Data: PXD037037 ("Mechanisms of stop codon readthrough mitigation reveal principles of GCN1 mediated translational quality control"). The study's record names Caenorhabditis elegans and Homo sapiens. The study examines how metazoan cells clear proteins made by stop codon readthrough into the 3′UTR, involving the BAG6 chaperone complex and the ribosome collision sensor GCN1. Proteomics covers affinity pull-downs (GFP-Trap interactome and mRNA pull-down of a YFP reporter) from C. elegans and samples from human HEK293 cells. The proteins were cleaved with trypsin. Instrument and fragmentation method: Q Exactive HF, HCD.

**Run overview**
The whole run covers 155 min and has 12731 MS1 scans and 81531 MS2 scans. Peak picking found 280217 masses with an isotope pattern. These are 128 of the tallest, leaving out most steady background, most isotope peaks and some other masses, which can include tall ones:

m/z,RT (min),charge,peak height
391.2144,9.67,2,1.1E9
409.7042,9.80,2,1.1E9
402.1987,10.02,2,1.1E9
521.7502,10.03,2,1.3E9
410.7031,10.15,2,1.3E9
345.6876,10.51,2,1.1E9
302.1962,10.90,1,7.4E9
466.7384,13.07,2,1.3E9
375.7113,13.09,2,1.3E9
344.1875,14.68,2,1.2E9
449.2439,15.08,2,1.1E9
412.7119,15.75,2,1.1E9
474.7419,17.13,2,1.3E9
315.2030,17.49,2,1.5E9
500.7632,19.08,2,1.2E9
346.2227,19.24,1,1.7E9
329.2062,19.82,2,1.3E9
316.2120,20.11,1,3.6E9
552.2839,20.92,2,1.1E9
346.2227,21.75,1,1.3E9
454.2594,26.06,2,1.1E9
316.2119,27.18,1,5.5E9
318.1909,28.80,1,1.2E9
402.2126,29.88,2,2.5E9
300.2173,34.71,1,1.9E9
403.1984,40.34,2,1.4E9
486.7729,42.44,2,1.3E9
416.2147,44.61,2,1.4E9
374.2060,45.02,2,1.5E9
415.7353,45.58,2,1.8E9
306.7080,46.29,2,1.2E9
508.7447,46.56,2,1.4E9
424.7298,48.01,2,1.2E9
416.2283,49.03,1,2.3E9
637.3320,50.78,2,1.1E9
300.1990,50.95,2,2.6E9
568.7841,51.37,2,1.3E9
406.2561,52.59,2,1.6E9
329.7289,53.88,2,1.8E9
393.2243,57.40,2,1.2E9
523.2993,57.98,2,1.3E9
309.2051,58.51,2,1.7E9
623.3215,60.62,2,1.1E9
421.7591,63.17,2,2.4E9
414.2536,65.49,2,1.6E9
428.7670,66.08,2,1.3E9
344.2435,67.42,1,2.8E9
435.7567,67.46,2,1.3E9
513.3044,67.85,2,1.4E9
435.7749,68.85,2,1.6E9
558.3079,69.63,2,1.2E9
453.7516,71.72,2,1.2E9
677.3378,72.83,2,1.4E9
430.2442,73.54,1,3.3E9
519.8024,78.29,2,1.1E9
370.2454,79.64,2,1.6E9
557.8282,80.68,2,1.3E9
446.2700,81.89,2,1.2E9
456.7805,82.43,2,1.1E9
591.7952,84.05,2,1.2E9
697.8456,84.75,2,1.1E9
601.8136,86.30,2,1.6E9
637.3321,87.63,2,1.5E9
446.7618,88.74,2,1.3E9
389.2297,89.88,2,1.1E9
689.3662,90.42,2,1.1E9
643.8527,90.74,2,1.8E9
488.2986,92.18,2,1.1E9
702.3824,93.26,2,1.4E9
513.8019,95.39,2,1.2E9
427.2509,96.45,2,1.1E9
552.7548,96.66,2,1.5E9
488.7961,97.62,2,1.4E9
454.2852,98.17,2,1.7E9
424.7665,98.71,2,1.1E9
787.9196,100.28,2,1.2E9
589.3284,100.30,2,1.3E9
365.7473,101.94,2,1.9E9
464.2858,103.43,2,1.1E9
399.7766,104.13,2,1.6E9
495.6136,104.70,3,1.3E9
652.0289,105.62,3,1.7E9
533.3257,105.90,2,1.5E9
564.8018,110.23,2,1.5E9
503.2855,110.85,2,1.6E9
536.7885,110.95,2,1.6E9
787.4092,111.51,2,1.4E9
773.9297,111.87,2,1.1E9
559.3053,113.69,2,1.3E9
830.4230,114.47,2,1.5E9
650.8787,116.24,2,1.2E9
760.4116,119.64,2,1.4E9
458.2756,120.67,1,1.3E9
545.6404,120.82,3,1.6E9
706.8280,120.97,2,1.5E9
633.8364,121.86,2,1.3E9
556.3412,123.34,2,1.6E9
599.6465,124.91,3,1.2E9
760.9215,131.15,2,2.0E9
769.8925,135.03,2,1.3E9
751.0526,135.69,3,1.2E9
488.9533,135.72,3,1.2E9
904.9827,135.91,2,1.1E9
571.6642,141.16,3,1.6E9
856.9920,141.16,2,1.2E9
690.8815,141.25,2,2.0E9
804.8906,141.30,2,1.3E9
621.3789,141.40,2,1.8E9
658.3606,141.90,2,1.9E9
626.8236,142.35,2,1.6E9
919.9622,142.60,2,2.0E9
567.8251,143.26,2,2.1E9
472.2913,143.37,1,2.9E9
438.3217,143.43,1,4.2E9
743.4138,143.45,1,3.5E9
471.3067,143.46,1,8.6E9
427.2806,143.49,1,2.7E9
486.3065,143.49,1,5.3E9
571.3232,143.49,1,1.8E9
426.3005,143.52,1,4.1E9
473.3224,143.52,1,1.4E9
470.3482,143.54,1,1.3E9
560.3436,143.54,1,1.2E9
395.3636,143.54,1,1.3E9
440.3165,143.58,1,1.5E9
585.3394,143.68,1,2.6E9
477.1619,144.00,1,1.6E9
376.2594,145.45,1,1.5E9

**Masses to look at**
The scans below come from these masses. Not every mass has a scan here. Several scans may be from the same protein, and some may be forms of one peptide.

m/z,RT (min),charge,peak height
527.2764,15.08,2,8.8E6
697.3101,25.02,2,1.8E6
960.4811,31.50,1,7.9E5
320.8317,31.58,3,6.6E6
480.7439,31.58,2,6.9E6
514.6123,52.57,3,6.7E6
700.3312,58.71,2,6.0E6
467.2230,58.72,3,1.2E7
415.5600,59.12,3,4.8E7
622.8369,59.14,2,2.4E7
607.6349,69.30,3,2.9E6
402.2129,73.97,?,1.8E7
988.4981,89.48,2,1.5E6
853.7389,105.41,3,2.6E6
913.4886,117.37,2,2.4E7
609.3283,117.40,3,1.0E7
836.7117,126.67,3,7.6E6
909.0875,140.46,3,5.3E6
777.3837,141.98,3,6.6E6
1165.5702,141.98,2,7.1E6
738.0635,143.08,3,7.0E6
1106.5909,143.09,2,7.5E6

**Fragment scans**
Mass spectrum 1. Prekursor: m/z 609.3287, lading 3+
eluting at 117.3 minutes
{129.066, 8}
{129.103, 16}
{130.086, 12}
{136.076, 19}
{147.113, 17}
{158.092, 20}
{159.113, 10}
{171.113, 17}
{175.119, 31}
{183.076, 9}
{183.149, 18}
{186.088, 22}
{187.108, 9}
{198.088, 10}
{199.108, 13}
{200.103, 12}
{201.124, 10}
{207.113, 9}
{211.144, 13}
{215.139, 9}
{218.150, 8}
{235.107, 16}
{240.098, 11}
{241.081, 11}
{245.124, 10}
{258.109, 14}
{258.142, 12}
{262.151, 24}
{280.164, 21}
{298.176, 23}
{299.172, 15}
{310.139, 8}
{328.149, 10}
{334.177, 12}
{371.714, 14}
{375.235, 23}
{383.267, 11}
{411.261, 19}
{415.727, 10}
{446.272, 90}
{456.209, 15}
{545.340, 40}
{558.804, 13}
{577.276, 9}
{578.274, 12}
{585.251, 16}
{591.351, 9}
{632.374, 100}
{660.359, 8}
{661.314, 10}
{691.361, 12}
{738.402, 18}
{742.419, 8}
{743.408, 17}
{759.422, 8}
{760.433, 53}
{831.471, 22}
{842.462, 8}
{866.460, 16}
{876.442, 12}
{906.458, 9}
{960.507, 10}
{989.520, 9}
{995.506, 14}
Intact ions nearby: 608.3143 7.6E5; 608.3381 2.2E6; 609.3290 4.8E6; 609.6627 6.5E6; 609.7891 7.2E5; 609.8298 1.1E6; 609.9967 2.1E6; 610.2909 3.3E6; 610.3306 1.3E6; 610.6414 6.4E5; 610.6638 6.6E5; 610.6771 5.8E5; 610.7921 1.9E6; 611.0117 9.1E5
Peak assignments: 158.09 y1-NH3, 159.11 int(SV-CO), 171.11 int(VA), 175.12 y1, 183.15 a2, 187.11 int(SV), 199.11 int(PT), 200.10 int(AQ), 201.12 int(SL), 211.14 b2, 240.10 int(EQ-H2O), 245.12 y2-NH3, 258.11 int(EQ), 262.15 y2, 280.16 b3-H2O, 298.18 b3, 310.14 int(PTE-H2O), 328.15 int(PTE), 371.71 y7-H2O(2+), 375.24 y3, 383.27 a4, 411.26 b4, 446.27 y4, 456.21 int(PTEQ), 545.34 y5, 585.25 int(PTEQE), 591.35 b6-H2O, 632.37 y6, 738.40 b7, 742.42 y7-H2O, 743.41 y7-NH3, 760.43 y7, 831.47 y8, 866.46 b8, 960.51 y9, 995.51 b9
Proposed sequence: IPSLPTEQEAQSVALSR 99%

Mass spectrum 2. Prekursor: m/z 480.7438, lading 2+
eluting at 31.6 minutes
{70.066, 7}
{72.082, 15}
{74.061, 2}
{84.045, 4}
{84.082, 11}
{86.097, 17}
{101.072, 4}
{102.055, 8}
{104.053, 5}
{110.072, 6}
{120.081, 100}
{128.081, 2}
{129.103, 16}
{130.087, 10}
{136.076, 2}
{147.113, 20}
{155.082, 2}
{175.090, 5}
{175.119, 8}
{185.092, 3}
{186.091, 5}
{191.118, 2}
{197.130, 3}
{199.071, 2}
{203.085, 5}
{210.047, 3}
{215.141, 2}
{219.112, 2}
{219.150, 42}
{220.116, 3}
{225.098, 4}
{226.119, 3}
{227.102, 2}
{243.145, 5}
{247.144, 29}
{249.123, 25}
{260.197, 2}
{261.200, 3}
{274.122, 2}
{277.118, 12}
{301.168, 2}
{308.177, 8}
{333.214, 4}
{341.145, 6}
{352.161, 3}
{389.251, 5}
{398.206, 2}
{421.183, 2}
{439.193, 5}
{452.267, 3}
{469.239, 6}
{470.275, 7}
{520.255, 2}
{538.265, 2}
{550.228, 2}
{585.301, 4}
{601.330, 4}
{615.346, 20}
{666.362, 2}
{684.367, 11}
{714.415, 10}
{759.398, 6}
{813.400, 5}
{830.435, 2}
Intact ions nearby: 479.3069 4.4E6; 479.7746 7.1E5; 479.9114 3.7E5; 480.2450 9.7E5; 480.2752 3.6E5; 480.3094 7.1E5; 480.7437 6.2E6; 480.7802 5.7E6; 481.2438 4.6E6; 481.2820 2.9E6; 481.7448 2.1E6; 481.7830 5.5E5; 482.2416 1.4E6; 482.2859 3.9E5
Peak assignments: 72.08 V immonium, 84.05 E-H2O immonium, 84.08 K-NH3 immonium, 102.06 E immonium, 110.07 H immonium, 120.08 F immonium, 129.10 y1-H2O, 130.09 y1-NH3, 147.11 y1, 225.10 int(HS), 249.12 a2, 277.12 b2, 333.21 y3, 352.16 int(VDH), 398.21 y7-H2O(2+), 439.19 int(VDHS), 452.27 y4-H2O, 470.28 y4, 585.30 y5, 666.36 y6-H2O, 684.37 y6, 813.40 y7
Proposed sequence: FEVDHSVK 99%

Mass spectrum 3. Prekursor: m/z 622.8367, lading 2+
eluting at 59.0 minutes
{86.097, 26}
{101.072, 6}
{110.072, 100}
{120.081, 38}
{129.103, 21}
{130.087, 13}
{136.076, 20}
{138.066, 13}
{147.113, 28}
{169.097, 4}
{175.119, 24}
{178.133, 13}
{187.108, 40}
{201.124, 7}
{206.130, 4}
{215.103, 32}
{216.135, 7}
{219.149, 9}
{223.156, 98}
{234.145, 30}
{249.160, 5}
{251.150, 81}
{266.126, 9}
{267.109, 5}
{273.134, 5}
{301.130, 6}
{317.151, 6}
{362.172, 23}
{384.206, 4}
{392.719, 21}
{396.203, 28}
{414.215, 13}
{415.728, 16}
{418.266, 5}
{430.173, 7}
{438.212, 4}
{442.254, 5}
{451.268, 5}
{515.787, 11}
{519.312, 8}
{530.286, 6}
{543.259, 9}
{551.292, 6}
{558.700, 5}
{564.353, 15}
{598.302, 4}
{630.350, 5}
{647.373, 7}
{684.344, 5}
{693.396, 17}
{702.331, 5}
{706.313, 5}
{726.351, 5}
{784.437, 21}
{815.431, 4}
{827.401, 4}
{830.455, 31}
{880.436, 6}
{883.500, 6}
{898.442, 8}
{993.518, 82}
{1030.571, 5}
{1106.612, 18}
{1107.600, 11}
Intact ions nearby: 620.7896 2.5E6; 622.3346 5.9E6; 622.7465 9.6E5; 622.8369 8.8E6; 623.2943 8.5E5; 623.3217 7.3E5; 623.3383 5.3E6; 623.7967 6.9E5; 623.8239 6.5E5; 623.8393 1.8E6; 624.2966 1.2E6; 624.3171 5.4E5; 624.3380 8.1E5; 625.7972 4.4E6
Peak assignments: 86.10 L/I immonium, 101.07 Q immonium, 110.07 H immonium, 120.08 F immonium, 129.10 y1-H2O, 130.09 y1-NH3, 147.11 y1, 187.11 a2, 201.12 int(IS), 215.10 b2, 216.14 y2-H2O, 234.15 y2, 266.13 int(HQ), 362.17 b3, 384.21 y7-NH3(2+), 392.72 y7(2+), 418.27 y4, 438.21 int(HQTA), 442.25 y8(2+), 515.79 y9(2+), 519.31 y5, 598.30 b5, 630.35 y6-NH3, 647.37 y6, 726.35 b6, 784.44 y7, 827.40 b7, 880.44 b8-H2O, 883.50 y8, 898.44 b8, 993.52 b9-H2O, 1030.57 y9
Proposed sequence: DVFVHQTAISK 99%
Likely also present: HLYHELYLR (2+), giving 175.12 y1, 251.15 b2, 414.22 b3, 451.27 y3, 564.35 y4, 693.40 y5, 830.46 y6

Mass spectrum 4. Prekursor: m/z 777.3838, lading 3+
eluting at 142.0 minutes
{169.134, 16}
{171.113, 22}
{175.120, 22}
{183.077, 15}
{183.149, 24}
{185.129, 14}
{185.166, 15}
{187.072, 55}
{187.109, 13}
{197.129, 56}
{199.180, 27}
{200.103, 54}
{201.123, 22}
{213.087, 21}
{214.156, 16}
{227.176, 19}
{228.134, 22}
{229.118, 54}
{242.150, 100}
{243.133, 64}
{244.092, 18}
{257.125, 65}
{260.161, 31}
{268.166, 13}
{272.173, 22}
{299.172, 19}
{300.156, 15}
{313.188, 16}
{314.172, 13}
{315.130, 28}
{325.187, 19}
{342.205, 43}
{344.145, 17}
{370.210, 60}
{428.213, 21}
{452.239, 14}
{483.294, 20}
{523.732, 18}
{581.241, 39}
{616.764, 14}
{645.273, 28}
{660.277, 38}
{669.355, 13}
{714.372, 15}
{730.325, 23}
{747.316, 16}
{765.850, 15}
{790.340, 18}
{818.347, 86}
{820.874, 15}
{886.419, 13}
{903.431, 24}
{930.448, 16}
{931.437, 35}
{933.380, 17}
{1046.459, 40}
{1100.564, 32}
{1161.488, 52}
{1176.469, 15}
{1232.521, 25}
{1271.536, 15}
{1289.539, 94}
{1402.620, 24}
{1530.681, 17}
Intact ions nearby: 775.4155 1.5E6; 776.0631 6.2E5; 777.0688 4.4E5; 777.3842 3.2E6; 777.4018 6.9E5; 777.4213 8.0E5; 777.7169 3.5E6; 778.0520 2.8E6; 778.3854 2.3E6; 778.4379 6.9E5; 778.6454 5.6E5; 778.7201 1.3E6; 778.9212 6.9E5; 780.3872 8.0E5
Peak assignments: 171.11 int(GL), 185.13 int(AL), 187.07 int(DA), 199.18 int(LI-CO), 200.10 int(AQ), 201.12 a2, 227.18 int(LI), 228.13 int(GLG), 229.12 b2, 242.15 y2-H2O, 243.13 y2-NH3, 244.09 int(DAG), 257.13 int(GAQ), 260.16 y2, 299.17 int(AGLG), 300.16 int(ALD), 313.19 y3-H2O, 314.17 y3-NH3, 315.13 int(DAQ), 342.21 int(LID), 344.15 int(LDD), 370.21 int(LGAQ), 428.21 y4-H2O, 523.73 b9(2+), 581.24 b10(2+), 616.76 b11(2+), 645.27 b12(2+), 660.28 b5, 730.33 b14(2+), 747.32 b6, 765.85 b15(2+), 818.35 b7, 820.87 b16-H2O(2+), 886.42 b17(2+), 903.43 a8, 931.44 b8, 1046.46 b9, 1161.49 b10, 1232.52 b11, 1271.54 b12-H2O, 1289.54 b12, 1402.62 b13, 1530.68 b15
Proposed sequence: IDRC(+57.02)DSALDDAGLGAQLIDAQI 99%

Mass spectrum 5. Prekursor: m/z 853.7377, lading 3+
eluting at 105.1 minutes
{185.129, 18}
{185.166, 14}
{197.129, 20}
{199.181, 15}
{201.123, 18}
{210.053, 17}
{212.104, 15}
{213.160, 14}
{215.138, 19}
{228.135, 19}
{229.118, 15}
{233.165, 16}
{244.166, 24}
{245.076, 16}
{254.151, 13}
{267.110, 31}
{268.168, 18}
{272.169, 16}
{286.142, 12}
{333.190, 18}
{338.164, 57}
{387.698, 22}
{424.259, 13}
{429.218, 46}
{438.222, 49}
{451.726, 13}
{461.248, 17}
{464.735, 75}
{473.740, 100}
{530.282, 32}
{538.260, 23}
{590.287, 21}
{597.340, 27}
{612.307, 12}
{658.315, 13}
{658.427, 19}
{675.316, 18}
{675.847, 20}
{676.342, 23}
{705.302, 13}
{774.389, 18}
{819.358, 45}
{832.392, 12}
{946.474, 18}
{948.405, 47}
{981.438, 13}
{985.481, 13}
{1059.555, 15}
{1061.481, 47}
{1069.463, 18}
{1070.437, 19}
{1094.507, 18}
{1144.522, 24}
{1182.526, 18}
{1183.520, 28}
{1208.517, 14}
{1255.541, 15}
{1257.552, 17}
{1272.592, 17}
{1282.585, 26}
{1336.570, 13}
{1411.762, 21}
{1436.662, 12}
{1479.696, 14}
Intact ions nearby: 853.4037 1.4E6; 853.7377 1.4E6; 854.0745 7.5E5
Peak assignments: 185.13 int(AL), 201.12 int(VT), 229.12 int(EV), 245.08 int(DE), 267.11 b2, 333.19 y3, 338.16 b6(2+), 387.70 b7(2+), 429.22 b8-H2O(2+), 438.22 b8(2+), 461.25 y4, 464.74 b9-H2O(2+), 473.74 b9(2+), 530.28 b10(2+), 538.26 b5, 590.29 y5, 675.32 b6, 675.85 b12(2+), 774.39 b7, 819.36 y7, 946.47 b9, 948.41 y8, 1059.56 b10, 1061.48 y9, 1144.52 y10-CH4SO, 1208.52 y10, 1336.57 y11, 1479.70 b13-H2O
Proposed sequence: HEVTAHVTALYQM(+15.99)LENDEQGTR at M+1 99%

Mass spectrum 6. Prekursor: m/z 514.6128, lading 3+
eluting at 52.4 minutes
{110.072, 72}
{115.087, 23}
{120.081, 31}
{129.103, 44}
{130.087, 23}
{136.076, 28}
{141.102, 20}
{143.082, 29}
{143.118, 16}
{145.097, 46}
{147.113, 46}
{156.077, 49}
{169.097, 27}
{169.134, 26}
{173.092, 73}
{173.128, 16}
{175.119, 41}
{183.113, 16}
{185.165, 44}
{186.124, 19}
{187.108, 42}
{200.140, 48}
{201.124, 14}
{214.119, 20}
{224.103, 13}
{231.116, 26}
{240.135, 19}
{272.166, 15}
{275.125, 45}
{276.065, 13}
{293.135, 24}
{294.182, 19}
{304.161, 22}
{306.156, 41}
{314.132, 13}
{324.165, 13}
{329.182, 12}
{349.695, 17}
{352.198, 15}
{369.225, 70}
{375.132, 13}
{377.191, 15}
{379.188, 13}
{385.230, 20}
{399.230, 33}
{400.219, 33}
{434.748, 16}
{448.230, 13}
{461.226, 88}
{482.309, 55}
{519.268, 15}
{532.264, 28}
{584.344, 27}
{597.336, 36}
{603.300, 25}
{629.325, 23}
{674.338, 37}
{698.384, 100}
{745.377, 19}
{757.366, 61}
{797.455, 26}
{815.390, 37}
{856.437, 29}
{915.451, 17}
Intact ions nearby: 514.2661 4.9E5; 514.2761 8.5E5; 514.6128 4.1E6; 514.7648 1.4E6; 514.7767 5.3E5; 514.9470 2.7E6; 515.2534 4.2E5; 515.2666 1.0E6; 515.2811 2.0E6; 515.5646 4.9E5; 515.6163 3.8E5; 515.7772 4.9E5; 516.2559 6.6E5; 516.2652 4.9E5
Peak assignments: 110.07 H immonium, 115.09 a2, 143.08 b2, 156.08 y1, 214.12 int(AAA), 231.12 y4(2+), 240.14 int(AAP), 275.13 y2-H2O, 293.14 y2, 306.16 int(PAH), 329.18 b3, 349.70 b7(2+), 377.19 int(APAH), 399.23 b8(2+), 400.22 b4, 434.75 b9(2+), 461.23 y4, 532.26 y5, 584.34 b6, 603.30 y6, 674.34 y7, 698.38 b7, 745.38 y8, 797.46 b8
Proposed sequence: AAK(+58.01)AIANVAAAAPAHH 75%; another sequence or form 25%

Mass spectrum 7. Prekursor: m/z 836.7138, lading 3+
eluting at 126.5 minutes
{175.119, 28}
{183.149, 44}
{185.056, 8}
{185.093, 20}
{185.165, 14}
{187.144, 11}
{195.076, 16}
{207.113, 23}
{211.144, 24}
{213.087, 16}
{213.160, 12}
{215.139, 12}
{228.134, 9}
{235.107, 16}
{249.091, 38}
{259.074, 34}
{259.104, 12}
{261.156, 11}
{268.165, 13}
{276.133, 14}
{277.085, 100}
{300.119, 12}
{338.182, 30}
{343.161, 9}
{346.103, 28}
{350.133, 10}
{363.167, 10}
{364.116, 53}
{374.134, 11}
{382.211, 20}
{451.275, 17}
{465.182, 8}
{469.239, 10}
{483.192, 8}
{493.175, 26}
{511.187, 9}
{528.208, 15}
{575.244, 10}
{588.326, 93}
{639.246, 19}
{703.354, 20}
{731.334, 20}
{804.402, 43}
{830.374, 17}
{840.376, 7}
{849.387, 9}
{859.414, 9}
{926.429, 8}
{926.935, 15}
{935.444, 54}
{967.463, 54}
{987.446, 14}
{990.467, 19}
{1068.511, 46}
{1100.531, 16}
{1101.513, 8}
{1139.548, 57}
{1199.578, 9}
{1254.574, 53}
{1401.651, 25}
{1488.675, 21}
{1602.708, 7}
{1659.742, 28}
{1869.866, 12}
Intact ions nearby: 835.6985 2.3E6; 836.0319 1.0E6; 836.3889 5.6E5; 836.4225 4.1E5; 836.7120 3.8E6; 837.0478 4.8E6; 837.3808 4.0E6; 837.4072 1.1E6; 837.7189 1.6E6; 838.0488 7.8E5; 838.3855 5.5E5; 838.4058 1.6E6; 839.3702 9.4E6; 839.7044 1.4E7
Peak assignments: 175.12 y1, 183.15 int(PL-CO), 207.11 int(SF-CO), 211.14 int(PL), 213.09 b2-CH4SO, 235.11 int(SF), 249.09 a2, 259.07 b2-H2O, 259.10 int(GNS), 268.17 int(PLG), 276.13 int(FQ), 277.09 b2, 300.12 b3-CH4SO, 338.18 y2, 346.10 b3-H2O, 350.13 int(SFD), 363.17 int(SFQ), 364.12 b3, 382.21 int(PLGN), 469.24 int(PLGNS), 483.19 a4, 493.18 b4-H2O, 511.19 b4, 575.24 b5-CH4SO, 588.33 y4, 639.25 b5, 703.35 y5, 804.40 y6, 830.37 y14(2+), 849.39 b7, 926.43 y16-H2O(2+), 926.94 y16-NH3(2+), 935.44 y16(2+), 967.46 y7, 990.47 y17-H2O(2+), 1068.51 y8, 1139.55 y9, 1254.57 y10, 1401.65 y11, 1488.68 y12, 1602.71 y13, 1659.74 y14, 1869.87 y16
Proposed sequence: M(+15.99)ESFQPLGNSFDATYTDHIYR 99%

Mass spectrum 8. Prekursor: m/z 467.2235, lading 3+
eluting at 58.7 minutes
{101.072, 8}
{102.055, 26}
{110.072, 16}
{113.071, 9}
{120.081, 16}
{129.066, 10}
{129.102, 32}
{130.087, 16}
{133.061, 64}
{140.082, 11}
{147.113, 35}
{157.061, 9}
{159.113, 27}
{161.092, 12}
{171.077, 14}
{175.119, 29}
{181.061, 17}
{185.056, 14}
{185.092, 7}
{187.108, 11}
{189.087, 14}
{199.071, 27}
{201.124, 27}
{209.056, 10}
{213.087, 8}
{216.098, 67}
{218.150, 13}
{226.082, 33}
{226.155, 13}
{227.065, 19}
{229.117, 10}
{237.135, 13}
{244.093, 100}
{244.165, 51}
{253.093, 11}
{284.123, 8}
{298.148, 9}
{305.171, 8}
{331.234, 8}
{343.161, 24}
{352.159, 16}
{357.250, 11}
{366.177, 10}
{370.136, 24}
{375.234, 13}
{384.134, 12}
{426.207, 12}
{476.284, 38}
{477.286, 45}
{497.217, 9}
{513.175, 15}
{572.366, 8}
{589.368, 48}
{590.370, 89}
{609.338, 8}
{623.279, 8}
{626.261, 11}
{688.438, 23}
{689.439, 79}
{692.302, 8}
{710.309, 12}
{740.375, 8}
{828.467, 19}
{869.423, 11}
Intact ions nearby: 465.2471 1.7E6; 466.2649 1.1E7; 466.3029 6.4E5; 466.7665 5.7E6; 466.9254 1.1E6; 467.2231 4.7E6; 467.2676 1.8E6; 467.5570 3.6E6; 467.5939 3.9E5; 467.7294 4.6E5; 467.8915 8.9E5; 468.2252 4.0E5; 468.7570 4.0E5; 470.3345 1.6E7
Peak assignments: 101.07 Q immonium, 102.06 E immonium, 110.07 H immonium, 129.10 y1-H2O, 130.09 y1-NH3, 147.11 y1, 216.10 a2, 226.08 b2-H2O, 226.16 y2-H2O, 227.07 b2-NH3, 244.09 b2, 244.17 y2, 305.17 y5(2+), 357.25 y3, 366.18 int(HDI), 384.13 int(MHD), 426.21 y7-H2O(2+), 497.22 int(VEMH), 513.18 int(EMHD), 609.34 y5, 740.38 y6, 869.42 y7
Proposed sequence: DQTSVEMHDIPK 99%

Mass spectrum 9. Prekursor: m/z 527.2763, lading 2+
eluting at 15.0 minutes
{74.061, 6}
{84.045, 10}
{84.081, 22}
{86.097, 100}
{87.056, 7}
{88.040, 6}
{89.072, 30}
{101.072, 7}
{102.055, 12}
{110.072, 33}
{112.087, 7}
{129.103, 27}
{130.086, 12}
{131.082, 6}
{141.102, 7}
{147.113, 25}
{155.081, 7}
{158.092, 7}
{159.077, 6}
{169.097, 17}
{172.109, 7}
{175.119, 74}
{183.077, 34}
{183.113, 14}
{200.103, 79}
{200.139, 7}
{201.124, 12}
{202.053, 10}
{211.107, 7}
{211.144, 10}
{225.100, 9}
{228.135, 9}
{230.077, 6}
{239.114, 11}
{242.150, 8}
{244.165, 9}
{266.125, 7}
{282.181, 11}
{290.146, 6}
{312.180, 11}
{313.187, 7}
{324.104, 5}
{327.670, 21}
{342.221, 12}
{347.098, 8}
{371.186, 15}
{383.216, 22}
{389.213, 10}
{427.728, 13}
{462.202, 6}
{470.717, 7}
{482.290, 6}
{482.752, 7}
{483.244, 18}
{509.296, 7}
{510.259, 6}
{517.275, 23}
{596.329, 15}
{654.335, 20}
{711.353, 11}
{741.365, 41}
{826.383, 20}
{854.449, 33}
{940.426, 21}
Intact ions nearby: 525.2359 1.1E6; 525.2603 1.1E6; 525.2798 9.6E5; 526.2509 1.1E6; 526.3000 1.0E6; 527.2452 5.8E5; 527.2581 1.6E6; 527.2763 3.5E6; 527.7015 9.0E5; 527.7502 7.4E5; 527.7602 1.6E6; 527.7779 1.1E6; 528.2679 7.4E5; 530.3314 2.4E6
Peak assignments: 84.05 Q-NH3 immonium, 86.10 L/I immonium, 88.04 D immonium, 101.07 Q immonium, 110.07 H immonium, 112.09 R-NH3 immonium, 158.09 y1-NH3, 172.11 a2, 175.12 y1, 183.08 b2-NH3, 183.11 int(LS-H2O), 200.10 b2, 200.14 int(QV-CO), 201.12 int(LS), 225.10 int(SH), 228.14 int(QV), 242.15 int(QL), 266.13 int(HQ), 290.15 y2, 313.19 b3, 327.67 y5(2+), 371.19 y6(2+), 389.21 y3, 427.73 y7(2+), 482.75 y8-H2O(2+), 483.24 y8-NH3(2+), 517.28 y4, 654.34 y5, 741.37 y6, 854.45 y7
Proposed sequence: AQLSHQVDR 99%

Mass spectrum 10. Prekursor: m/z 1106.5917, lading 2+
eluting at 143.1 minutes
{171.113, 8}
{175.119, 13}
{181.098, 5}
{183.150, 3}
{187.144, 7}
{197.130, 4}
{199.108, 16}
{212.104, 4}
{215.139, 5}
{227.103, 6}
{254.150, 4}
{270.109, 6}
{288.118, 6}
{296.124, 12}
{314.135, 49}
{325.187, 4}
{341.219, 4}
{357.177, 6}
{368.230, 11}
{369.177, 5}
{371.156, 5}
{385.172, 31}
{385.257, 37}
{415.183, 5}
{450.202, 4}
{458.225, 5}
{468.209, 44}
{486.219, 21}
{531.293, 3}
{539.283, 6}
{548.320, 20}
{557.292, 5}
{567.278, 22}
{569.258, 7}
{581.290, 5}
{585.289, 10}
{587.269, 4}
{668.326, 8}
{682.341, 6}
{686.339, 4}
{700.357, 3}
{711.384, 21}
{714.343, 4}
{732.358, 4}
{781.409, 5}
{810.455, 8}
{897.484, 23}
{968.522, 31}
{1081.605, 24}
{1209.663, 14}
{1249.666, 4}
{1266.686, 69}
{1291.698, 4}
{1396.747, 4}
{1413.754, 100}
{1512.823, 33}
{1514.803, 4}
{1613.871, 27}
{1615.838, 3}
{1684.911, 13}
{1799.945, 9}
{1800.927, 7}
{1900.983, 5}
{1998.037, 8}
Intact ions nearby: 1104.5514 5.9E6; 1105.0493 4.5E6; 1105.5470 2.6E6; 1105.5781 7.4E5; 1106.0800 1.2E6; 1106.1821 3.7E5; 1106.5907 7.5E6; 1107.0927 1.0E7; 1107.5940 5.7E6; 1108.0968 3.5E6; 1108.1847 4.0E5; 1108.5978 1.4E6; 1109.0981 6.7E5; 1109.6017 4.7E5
Peak assignments: 171.11 int(TP-CO), 175.12 y1, 181.10 int(TP-H2O), 187.14 a2, 197.13 b2-H2O, 199.11 int(TP), 215.14 b2, 270.11 int(TDA-H2O), 288.12 int(TDA), 296.12 int(PTD-H2O), 314.14 int(PTD), 368.23 y3-NH3, 385.17 int(PTDA), 385.26 y3, 415.18 int(TPTD), 486.22 int(PTDAT), 531.29 y4-NH3, 548.32 y4, 581.29 b6-H2O, 585.29 int(PTDATV), 682.34 b7-H2O, 700.36 b7, 711.38 y5, 781.41 b8-H2O, 810.46 y6, 897.48 y7, 968.52 y8, 1081.61 y9, 1209.66 y10, 1249.67 y11-NH3, 1266.69 y11, 1413.75 y12, 1512.82 y13, 1613.87 y14, 1684.91 y15, 1799.95 y16, 1900.98 y17, 1998.04 y18
Proposed sequence: ITPTDATVFGQLASVYYPLR 99%

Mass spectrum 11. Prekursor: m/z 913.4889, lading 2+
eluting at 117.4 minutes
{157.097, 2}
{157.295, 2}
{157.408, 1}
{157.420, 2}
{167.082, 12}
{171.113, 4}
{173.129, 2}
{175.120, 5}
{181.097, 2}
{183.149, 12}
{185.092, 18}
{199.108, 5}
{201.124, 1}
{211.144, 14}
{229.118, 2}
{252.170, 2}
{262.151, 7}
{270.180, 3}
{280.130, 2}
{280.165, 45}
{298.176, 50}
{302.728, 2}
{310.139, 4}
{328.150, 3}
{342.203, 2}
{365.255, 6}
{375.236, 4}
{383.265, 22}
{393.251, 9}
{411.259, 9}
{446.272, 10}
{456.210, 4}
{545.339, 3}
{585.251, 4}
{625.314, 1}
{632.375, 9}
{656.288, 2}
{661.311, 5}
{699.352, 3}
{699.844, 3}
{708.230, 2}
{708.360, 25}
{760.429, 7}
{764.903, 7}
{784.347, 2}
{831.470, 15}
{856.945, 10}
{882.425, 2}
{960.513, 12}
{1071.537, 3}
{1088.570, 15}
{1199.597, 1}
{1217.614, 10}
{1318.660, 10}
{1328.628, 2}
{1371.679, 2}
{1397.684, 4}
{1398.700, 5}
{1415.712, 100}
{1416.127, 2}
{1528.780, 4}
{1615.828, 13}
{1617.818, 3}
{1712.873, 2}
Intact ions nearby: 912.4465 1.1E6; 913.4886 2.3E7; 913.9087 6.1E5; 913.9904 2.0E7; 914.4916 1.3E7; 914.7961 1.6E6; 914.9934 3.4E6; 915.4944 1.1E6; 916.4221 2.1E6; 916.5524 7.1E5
Same neutral mass as scan 1, in a different charge state and at about the same time. The peaks in common include that scan's y2, y3, y4, y5, y6, y7, y8 and y9.
Peak assignments: 157.10 int(PS-CO), 167.08 int(PS-H2O), 171.11 int(VA), 173.13 int(SL-CO), 175.12 y1, 181.10 int(PT-H2O), 183.15 a2, 185.09 int(PS), 199.11 int(PT), 201.12 int(SL), 211.14 b2, 262.15 y2, 270.18 a3, 280.17 b3-H2O, 298.18 b3, 310.14 int(PTE-H2O), 328.15 int(PTE), 375.24 y3, 383.27 a4, 393.25 b4-H2O, 411.26 b4, 446.27 y4, 456.21 int(PTEQ), 545.34 y5, 585.25 int(PTEQE), 632.38 y6, 656.29 int(PTEQEA), 699.35 y13-H2O(2+), 699.84 y13-NH3(2+), 708.36 y13(2+), 760.43 y7, 764.90 y14(2+), 831.47 y8, 856.95 y16(2+), 960.51 y9, 1071.54 y10-NH3, 1088.57 y10, 1199.60 y11-H2O, 1217.61 y11, 1318.66 y12, 1415.71 y13, 1615.83 y15, 1712.87 y16
Proposed sequence: IPSLPTEQEAQSVALSR 99%

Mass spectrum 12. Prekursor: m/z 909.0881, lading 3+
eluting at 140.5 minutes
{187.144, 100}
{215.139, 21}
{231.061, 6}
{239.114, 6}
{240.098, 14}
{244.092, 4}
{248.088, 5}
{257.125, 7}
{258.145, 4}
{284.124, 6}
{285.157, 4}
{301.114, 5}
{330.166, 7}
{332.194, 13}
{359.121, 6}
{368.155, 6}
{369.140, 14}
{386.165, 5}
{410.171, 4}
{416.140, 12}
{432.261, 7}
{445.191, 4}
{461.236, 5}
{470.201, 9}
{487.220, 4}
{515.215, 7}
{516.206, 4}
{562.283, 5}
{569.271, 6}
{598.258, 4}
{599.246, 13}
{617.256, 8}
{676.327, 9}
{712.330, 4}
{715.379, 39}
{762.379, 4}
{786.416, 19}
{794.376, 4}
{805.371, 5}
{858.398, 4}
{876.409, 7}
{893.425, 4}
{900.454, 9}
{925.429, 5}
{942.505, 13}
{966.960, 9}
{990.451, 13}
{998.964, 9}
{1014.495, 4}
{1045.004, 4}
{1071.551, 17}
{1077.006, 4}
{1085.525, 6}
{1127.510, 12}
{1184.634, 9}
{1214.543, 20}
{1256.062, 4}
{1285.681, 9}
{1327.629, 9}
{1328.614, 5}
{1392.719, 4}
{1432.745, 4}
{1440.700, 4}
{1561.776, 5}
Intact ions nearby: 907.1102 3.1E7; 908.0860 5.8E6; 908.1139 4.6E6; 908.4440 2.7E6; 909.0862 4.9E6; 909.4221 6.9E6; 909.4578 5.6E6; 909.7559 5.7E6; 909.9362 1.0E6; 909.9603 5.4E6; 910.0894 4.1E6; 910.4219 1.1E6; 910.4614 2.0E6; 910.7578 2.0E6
Peak assignments: 187.14 a2, 215.14 b2, 231.06 int(DD), 244.09 int(DQ), 258.15 y2-NH3, 285.16 int(QGV), 301.11 int(DQG), 330.17 b3, 332.19 y3, 359.12 int(DDQ), 410.17 int(FFD), 416.14 int(DDQG), 445.19 b4, 461.24 y4, 487.22 y9-NH3(2+), 562.28 y5, 676.33 y6, 762.38 y14-CH4SO(2+), 794.38 y14(2+), 805.37 y7, 858.40 b8-H2O, 876.41 b8, 925.43 b16(2+), 966.96 y17-CH4SO(2+), 990.45 y9, 998.96 y17(2+), 1045.00 y19-CH4SO(2+), 1077.01 y19(2+), 1127.51 y10, 1214.54 y11, 1256.06 y22(2+), 1327.63 y12, 1440.70 y13
Proposed sequence: TIDDQGVFFDM(+15.99)LLSHNAENTEGQK 99%

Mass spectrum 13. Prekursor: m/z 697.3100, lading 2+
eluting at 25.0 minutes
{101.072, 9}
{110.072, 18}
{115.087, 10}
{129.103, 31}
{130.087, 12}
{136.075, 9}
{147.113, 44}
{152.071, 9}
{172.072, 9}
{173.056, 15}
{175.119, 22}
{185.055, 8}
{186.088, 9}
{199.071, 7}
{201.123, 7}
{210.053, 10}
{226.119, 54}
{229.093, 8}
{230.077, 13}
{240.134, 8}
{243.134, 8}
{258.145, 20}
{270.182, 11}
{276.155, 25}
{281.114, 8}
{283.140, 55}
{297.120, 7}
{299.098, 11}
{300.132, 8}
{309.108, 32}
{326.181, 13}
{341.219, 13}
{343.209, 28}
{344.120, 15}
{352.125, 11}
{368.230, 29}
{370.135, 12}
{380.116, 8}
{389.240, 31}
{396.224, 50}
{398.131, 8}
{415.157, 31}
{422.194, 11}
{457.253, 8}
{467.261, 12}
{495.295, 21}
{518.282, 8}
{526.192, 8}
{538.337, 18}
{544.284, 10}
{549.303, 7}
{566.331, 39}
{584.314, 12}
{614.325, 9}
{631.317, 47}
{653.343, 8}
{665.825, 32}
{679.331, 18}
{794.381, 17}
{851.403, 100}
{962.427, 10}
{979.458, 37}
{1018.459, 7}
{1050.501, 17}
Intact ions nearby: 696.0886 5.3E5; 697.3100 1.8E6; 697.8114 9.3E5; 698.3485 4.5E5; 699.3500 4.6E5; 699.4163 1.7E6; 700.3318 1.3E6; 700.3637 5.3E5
Peak assignments: 101.07 Q immonium, 136.08 Y immonium, 173.06 b2, 229.09 int(GGN), 230.08 b3, 300.13 int(GGNA), 326.18 y3-NH3, 343.21 y3, 344.12 b4, 398.13 b5-NH3, 415.16 b5, 457.25 y4, 526.19 b6-NH3, 544.28 y5, 631.32 y6, 794.38 y7, 851.40 y8, 962.43 y9-NH3, 979.46 y9, 1050.50 y10
Proposed sequence: DGGNAQGYSSNPRA 99%

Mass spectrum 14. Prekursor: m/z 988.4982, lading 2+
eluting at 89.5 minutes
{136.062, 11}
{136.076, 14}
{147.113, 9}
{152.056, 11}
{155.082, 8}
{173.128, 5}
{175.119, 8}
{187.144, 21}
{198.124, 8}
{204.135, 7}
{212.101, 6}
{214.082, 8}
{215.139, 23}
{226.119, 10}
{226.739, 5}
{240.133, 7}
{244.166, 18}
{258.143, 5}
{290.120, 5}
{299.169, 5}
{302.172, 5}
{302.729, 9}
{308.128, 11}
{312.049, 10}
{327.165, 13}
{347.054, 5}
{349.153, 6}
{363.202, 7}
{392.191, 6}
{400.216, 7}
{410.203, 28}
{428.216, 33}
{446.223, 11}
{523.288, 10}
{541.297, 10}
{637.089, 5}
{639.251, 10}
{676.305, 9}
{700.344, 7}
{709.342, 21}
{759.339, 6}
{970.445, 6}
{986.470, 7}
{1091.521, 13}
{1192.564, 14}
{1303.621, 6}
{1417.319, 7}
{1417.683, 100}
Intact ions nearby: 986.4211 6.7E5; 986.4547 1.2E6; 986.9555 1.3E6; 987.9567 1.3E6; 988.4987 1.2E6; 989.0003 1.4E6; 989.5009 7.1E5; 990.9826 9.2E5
Peak assignments: 147.11 y1, 187.14 a2, 198.12 int(PQ-CO), 215.14 b2, 226.12 int(PQ), 240.13 int(LSG-H2O), 244.17 y2, 258.14 int(LSG), 302.17 b3, 327.17 int(PQT), 428.22 b5-H2O, 446.22 b5, 541.30 b6-H2O, 676.31 y6, 700.34 y13-H2O(2+), 709.34 y13(2+), 986.47 y9-H2O, 1091.52 y10, 1192.56 y11, 1303.62 y12-NH3, 1417.68 y13
Proposed sequence: TLSGSIPQTSTNLEDSTPK 99%

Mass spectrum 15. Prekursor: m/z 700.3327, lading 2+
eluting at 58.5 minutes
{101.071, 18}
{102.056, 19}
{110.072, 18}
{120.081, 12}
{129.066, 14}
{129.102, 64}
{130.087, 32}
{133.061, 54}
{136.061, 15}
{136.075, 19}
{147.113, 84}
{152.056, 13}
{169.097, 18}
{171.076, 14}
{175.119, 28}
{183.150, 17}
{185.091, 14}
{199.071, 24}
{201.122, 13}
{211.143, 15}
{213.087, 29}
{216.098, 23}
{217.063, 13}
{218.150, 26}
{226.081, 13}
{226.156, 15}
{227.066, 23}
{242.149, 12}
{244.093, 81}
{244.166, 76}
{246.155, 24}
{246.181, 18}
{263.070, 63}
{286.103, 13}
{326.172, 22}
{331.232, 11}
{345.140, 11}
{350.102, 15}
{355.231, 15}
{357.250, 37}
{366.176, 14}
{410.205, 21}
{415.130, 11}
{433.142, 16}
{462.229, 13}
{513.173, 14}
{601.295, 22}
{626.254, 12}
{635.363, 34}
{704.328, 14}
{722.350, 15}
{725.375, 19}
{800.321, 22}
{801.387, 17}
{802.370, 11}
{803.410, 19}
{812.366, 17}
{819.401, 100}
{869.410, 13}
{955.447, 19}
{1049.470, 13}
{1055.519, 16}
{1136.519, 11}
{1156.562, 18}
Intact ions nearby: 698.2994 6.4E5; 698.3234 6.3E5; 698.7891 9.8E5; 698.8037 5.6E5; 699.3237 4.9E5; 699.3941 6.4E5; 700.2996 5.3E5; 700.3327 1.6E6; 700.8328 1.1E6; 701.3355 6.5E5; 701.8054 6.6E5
Same neutral mass as scan 8, at another charge and at about the same time. Recurring here: scan 8's b2, y1, y2 and y3.
Peak assignments: 101.07 Q immonium, 102.06 E immonium, 110.07 H immonium, 129.10 y1-H2O, 130.09 y1-NH3, 147.11 y1, 216.10 a2, 226.08 b2-H2O, 226.16 y2-H2O, 227.07 b2-NH3, 244.09 b2, 244.17 y2, 326.17 int(DIP), 345.14 b3, 357.25 y3, 366.18 int(HDI), 513.17 int(EMHD), 1055.52 y9, 1156.56 y10
Proposed sequence: DQTSVEMHDIPK 99%

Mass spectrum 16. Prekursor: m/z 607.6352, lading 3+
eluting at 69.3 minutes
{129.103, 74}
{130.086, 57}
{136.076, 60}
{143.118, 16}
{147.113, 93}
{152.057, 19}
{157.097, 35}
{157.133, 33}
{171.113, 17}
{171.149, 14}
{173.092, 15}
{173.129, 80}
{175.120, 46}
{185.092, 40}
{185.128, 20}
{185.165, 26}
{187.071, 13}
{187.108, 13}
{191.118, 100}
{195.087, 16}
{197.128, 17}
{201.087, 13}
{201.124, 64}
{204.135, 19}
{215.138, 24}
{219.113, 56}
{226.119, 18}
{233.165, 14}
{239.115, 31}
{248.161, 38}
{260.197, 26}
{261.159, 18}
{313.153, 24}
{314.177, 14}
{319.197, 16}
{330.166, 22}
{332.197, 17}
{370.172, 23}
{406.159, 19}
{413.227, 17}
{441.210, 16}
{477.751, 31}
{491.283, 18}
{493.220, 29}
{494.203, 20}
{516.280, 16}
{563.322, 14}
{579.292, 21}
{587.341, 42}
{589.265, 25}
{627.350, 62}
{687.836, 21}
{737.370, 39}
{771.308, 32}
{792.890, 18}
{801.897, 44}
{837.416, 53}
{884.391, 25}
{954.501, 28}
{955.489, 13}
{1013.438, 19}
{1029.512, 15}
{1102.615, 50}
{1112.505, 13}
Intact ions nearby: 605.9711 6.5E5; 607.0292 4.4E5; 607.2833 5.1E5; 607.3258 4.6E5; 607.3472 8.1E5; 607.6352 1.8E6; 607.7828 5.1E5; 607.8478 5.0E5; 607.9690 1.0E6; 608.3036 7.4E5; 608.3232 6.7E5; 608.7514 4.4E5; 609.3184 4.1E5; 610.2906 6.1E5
Peak assignments: 129.10 y1-H2O, 130.09 y1-NH3, 147.11 y1, 187.11 y4-NH3(2+), 191.12 a2, 219.11 b2, 248.16 y2, 319.20 y3, 491.28 y5, 687.84 y13(2+), 737.37 y14(2+), 792.89 y15-H2O(2+), 801.90 y15(2+), 837.42 y16(2+)
Proposed sequence: FAEVERPASPMDTAATK 99%
Likely also present: SLELYDSC(+57.02)AR (2+), giving 175.12 y1, 201.12 b2, 330.17 b3, 493.22 y4, 771.31 y6, 884.39 y7, 1013.44 y8

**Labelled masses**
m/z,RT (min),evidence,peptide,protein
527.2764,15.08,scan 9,AQLSHQVDR,C18B2.5
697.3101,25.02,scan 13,DGGNAQGYSSNPRA,del-6
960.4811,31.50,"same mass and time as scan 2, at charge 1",FEVDHSVK,del-6
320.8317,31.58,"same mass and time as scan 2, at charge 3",FEVDHSVK,del-6
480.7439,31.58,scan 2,FEVDHSVK,del-6
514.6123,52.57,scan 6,AAK(+58.01)AIANVAAAAPAHH (uncertain),"ATP synthase subunit e, mitochondrial (Q9XU97), if the peptide is right"
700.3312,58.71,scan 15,DQTSVEMHDIPK,del-6
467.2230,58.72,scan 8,DQTSVEMHDIPK,del-6
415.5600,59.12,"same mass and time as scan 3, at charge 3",DVFVHQTAISK,cey-3
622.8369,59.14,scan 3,DVFVHQTAISK,cey-3
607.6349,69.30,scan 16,FAEVERPASPMDTAATK,RIIa domain-containing protein (Q20199)
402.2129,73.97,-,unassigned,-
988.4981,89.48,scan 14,TLSGSIPQTSTNLEDSTPK,ddx-19
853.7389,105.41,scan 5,HEVTAHVTALYQM(+15.99)LENDEQGTR at M+1,del-6
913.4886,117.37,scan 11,IPSLPTEQEAQSVALSR,cdr-6
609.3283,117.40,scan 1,IPSLPTEQEAQSVALSR,cdr-6
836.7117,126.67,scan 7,M(+15.99)ESFQPLGNSFDATYTDHIYR,sptl-3
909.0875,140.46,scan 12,TIDDQGVFFDM(+15.99)LLSHNAENTEGQK,del-6
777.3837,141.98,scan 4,IDRC(+57.02)DSALDDAGLGAQLIDAQI,cey-3
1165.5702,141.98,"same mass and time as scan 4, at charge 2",IDRC(+57.02)DSALDDAGLGAQLIDAQI,cey-3
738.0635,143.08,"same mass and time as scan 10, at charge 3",ITPTDATVFGQLASVYYPLR,cdr-6
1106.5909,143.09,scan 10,ITPTDATVFGQLASVYYPLR,cdr-6

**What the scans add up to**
- Scans 1, 10 and 11: 2 peptides of CaDmium Responsive (cdr-6, G5EET3). These scans cover residues 119-135 and 226-245 of its 277 residues.
- Scans 2, 5, 8, 12, 13 and 15: 5 peptides of Amiloride-sensitive sodium channel (del-6, Q8MPW0). These scans cover residues 7-18, 254-277, 316-337, 418-425 and 564-577 of its 577 residues.
- Scans 3 and 4: 2 peptides of CSD domain-containing protein (cey-3, P91398). These scans cover residues 88-98 and 244-265 of its 265 residues.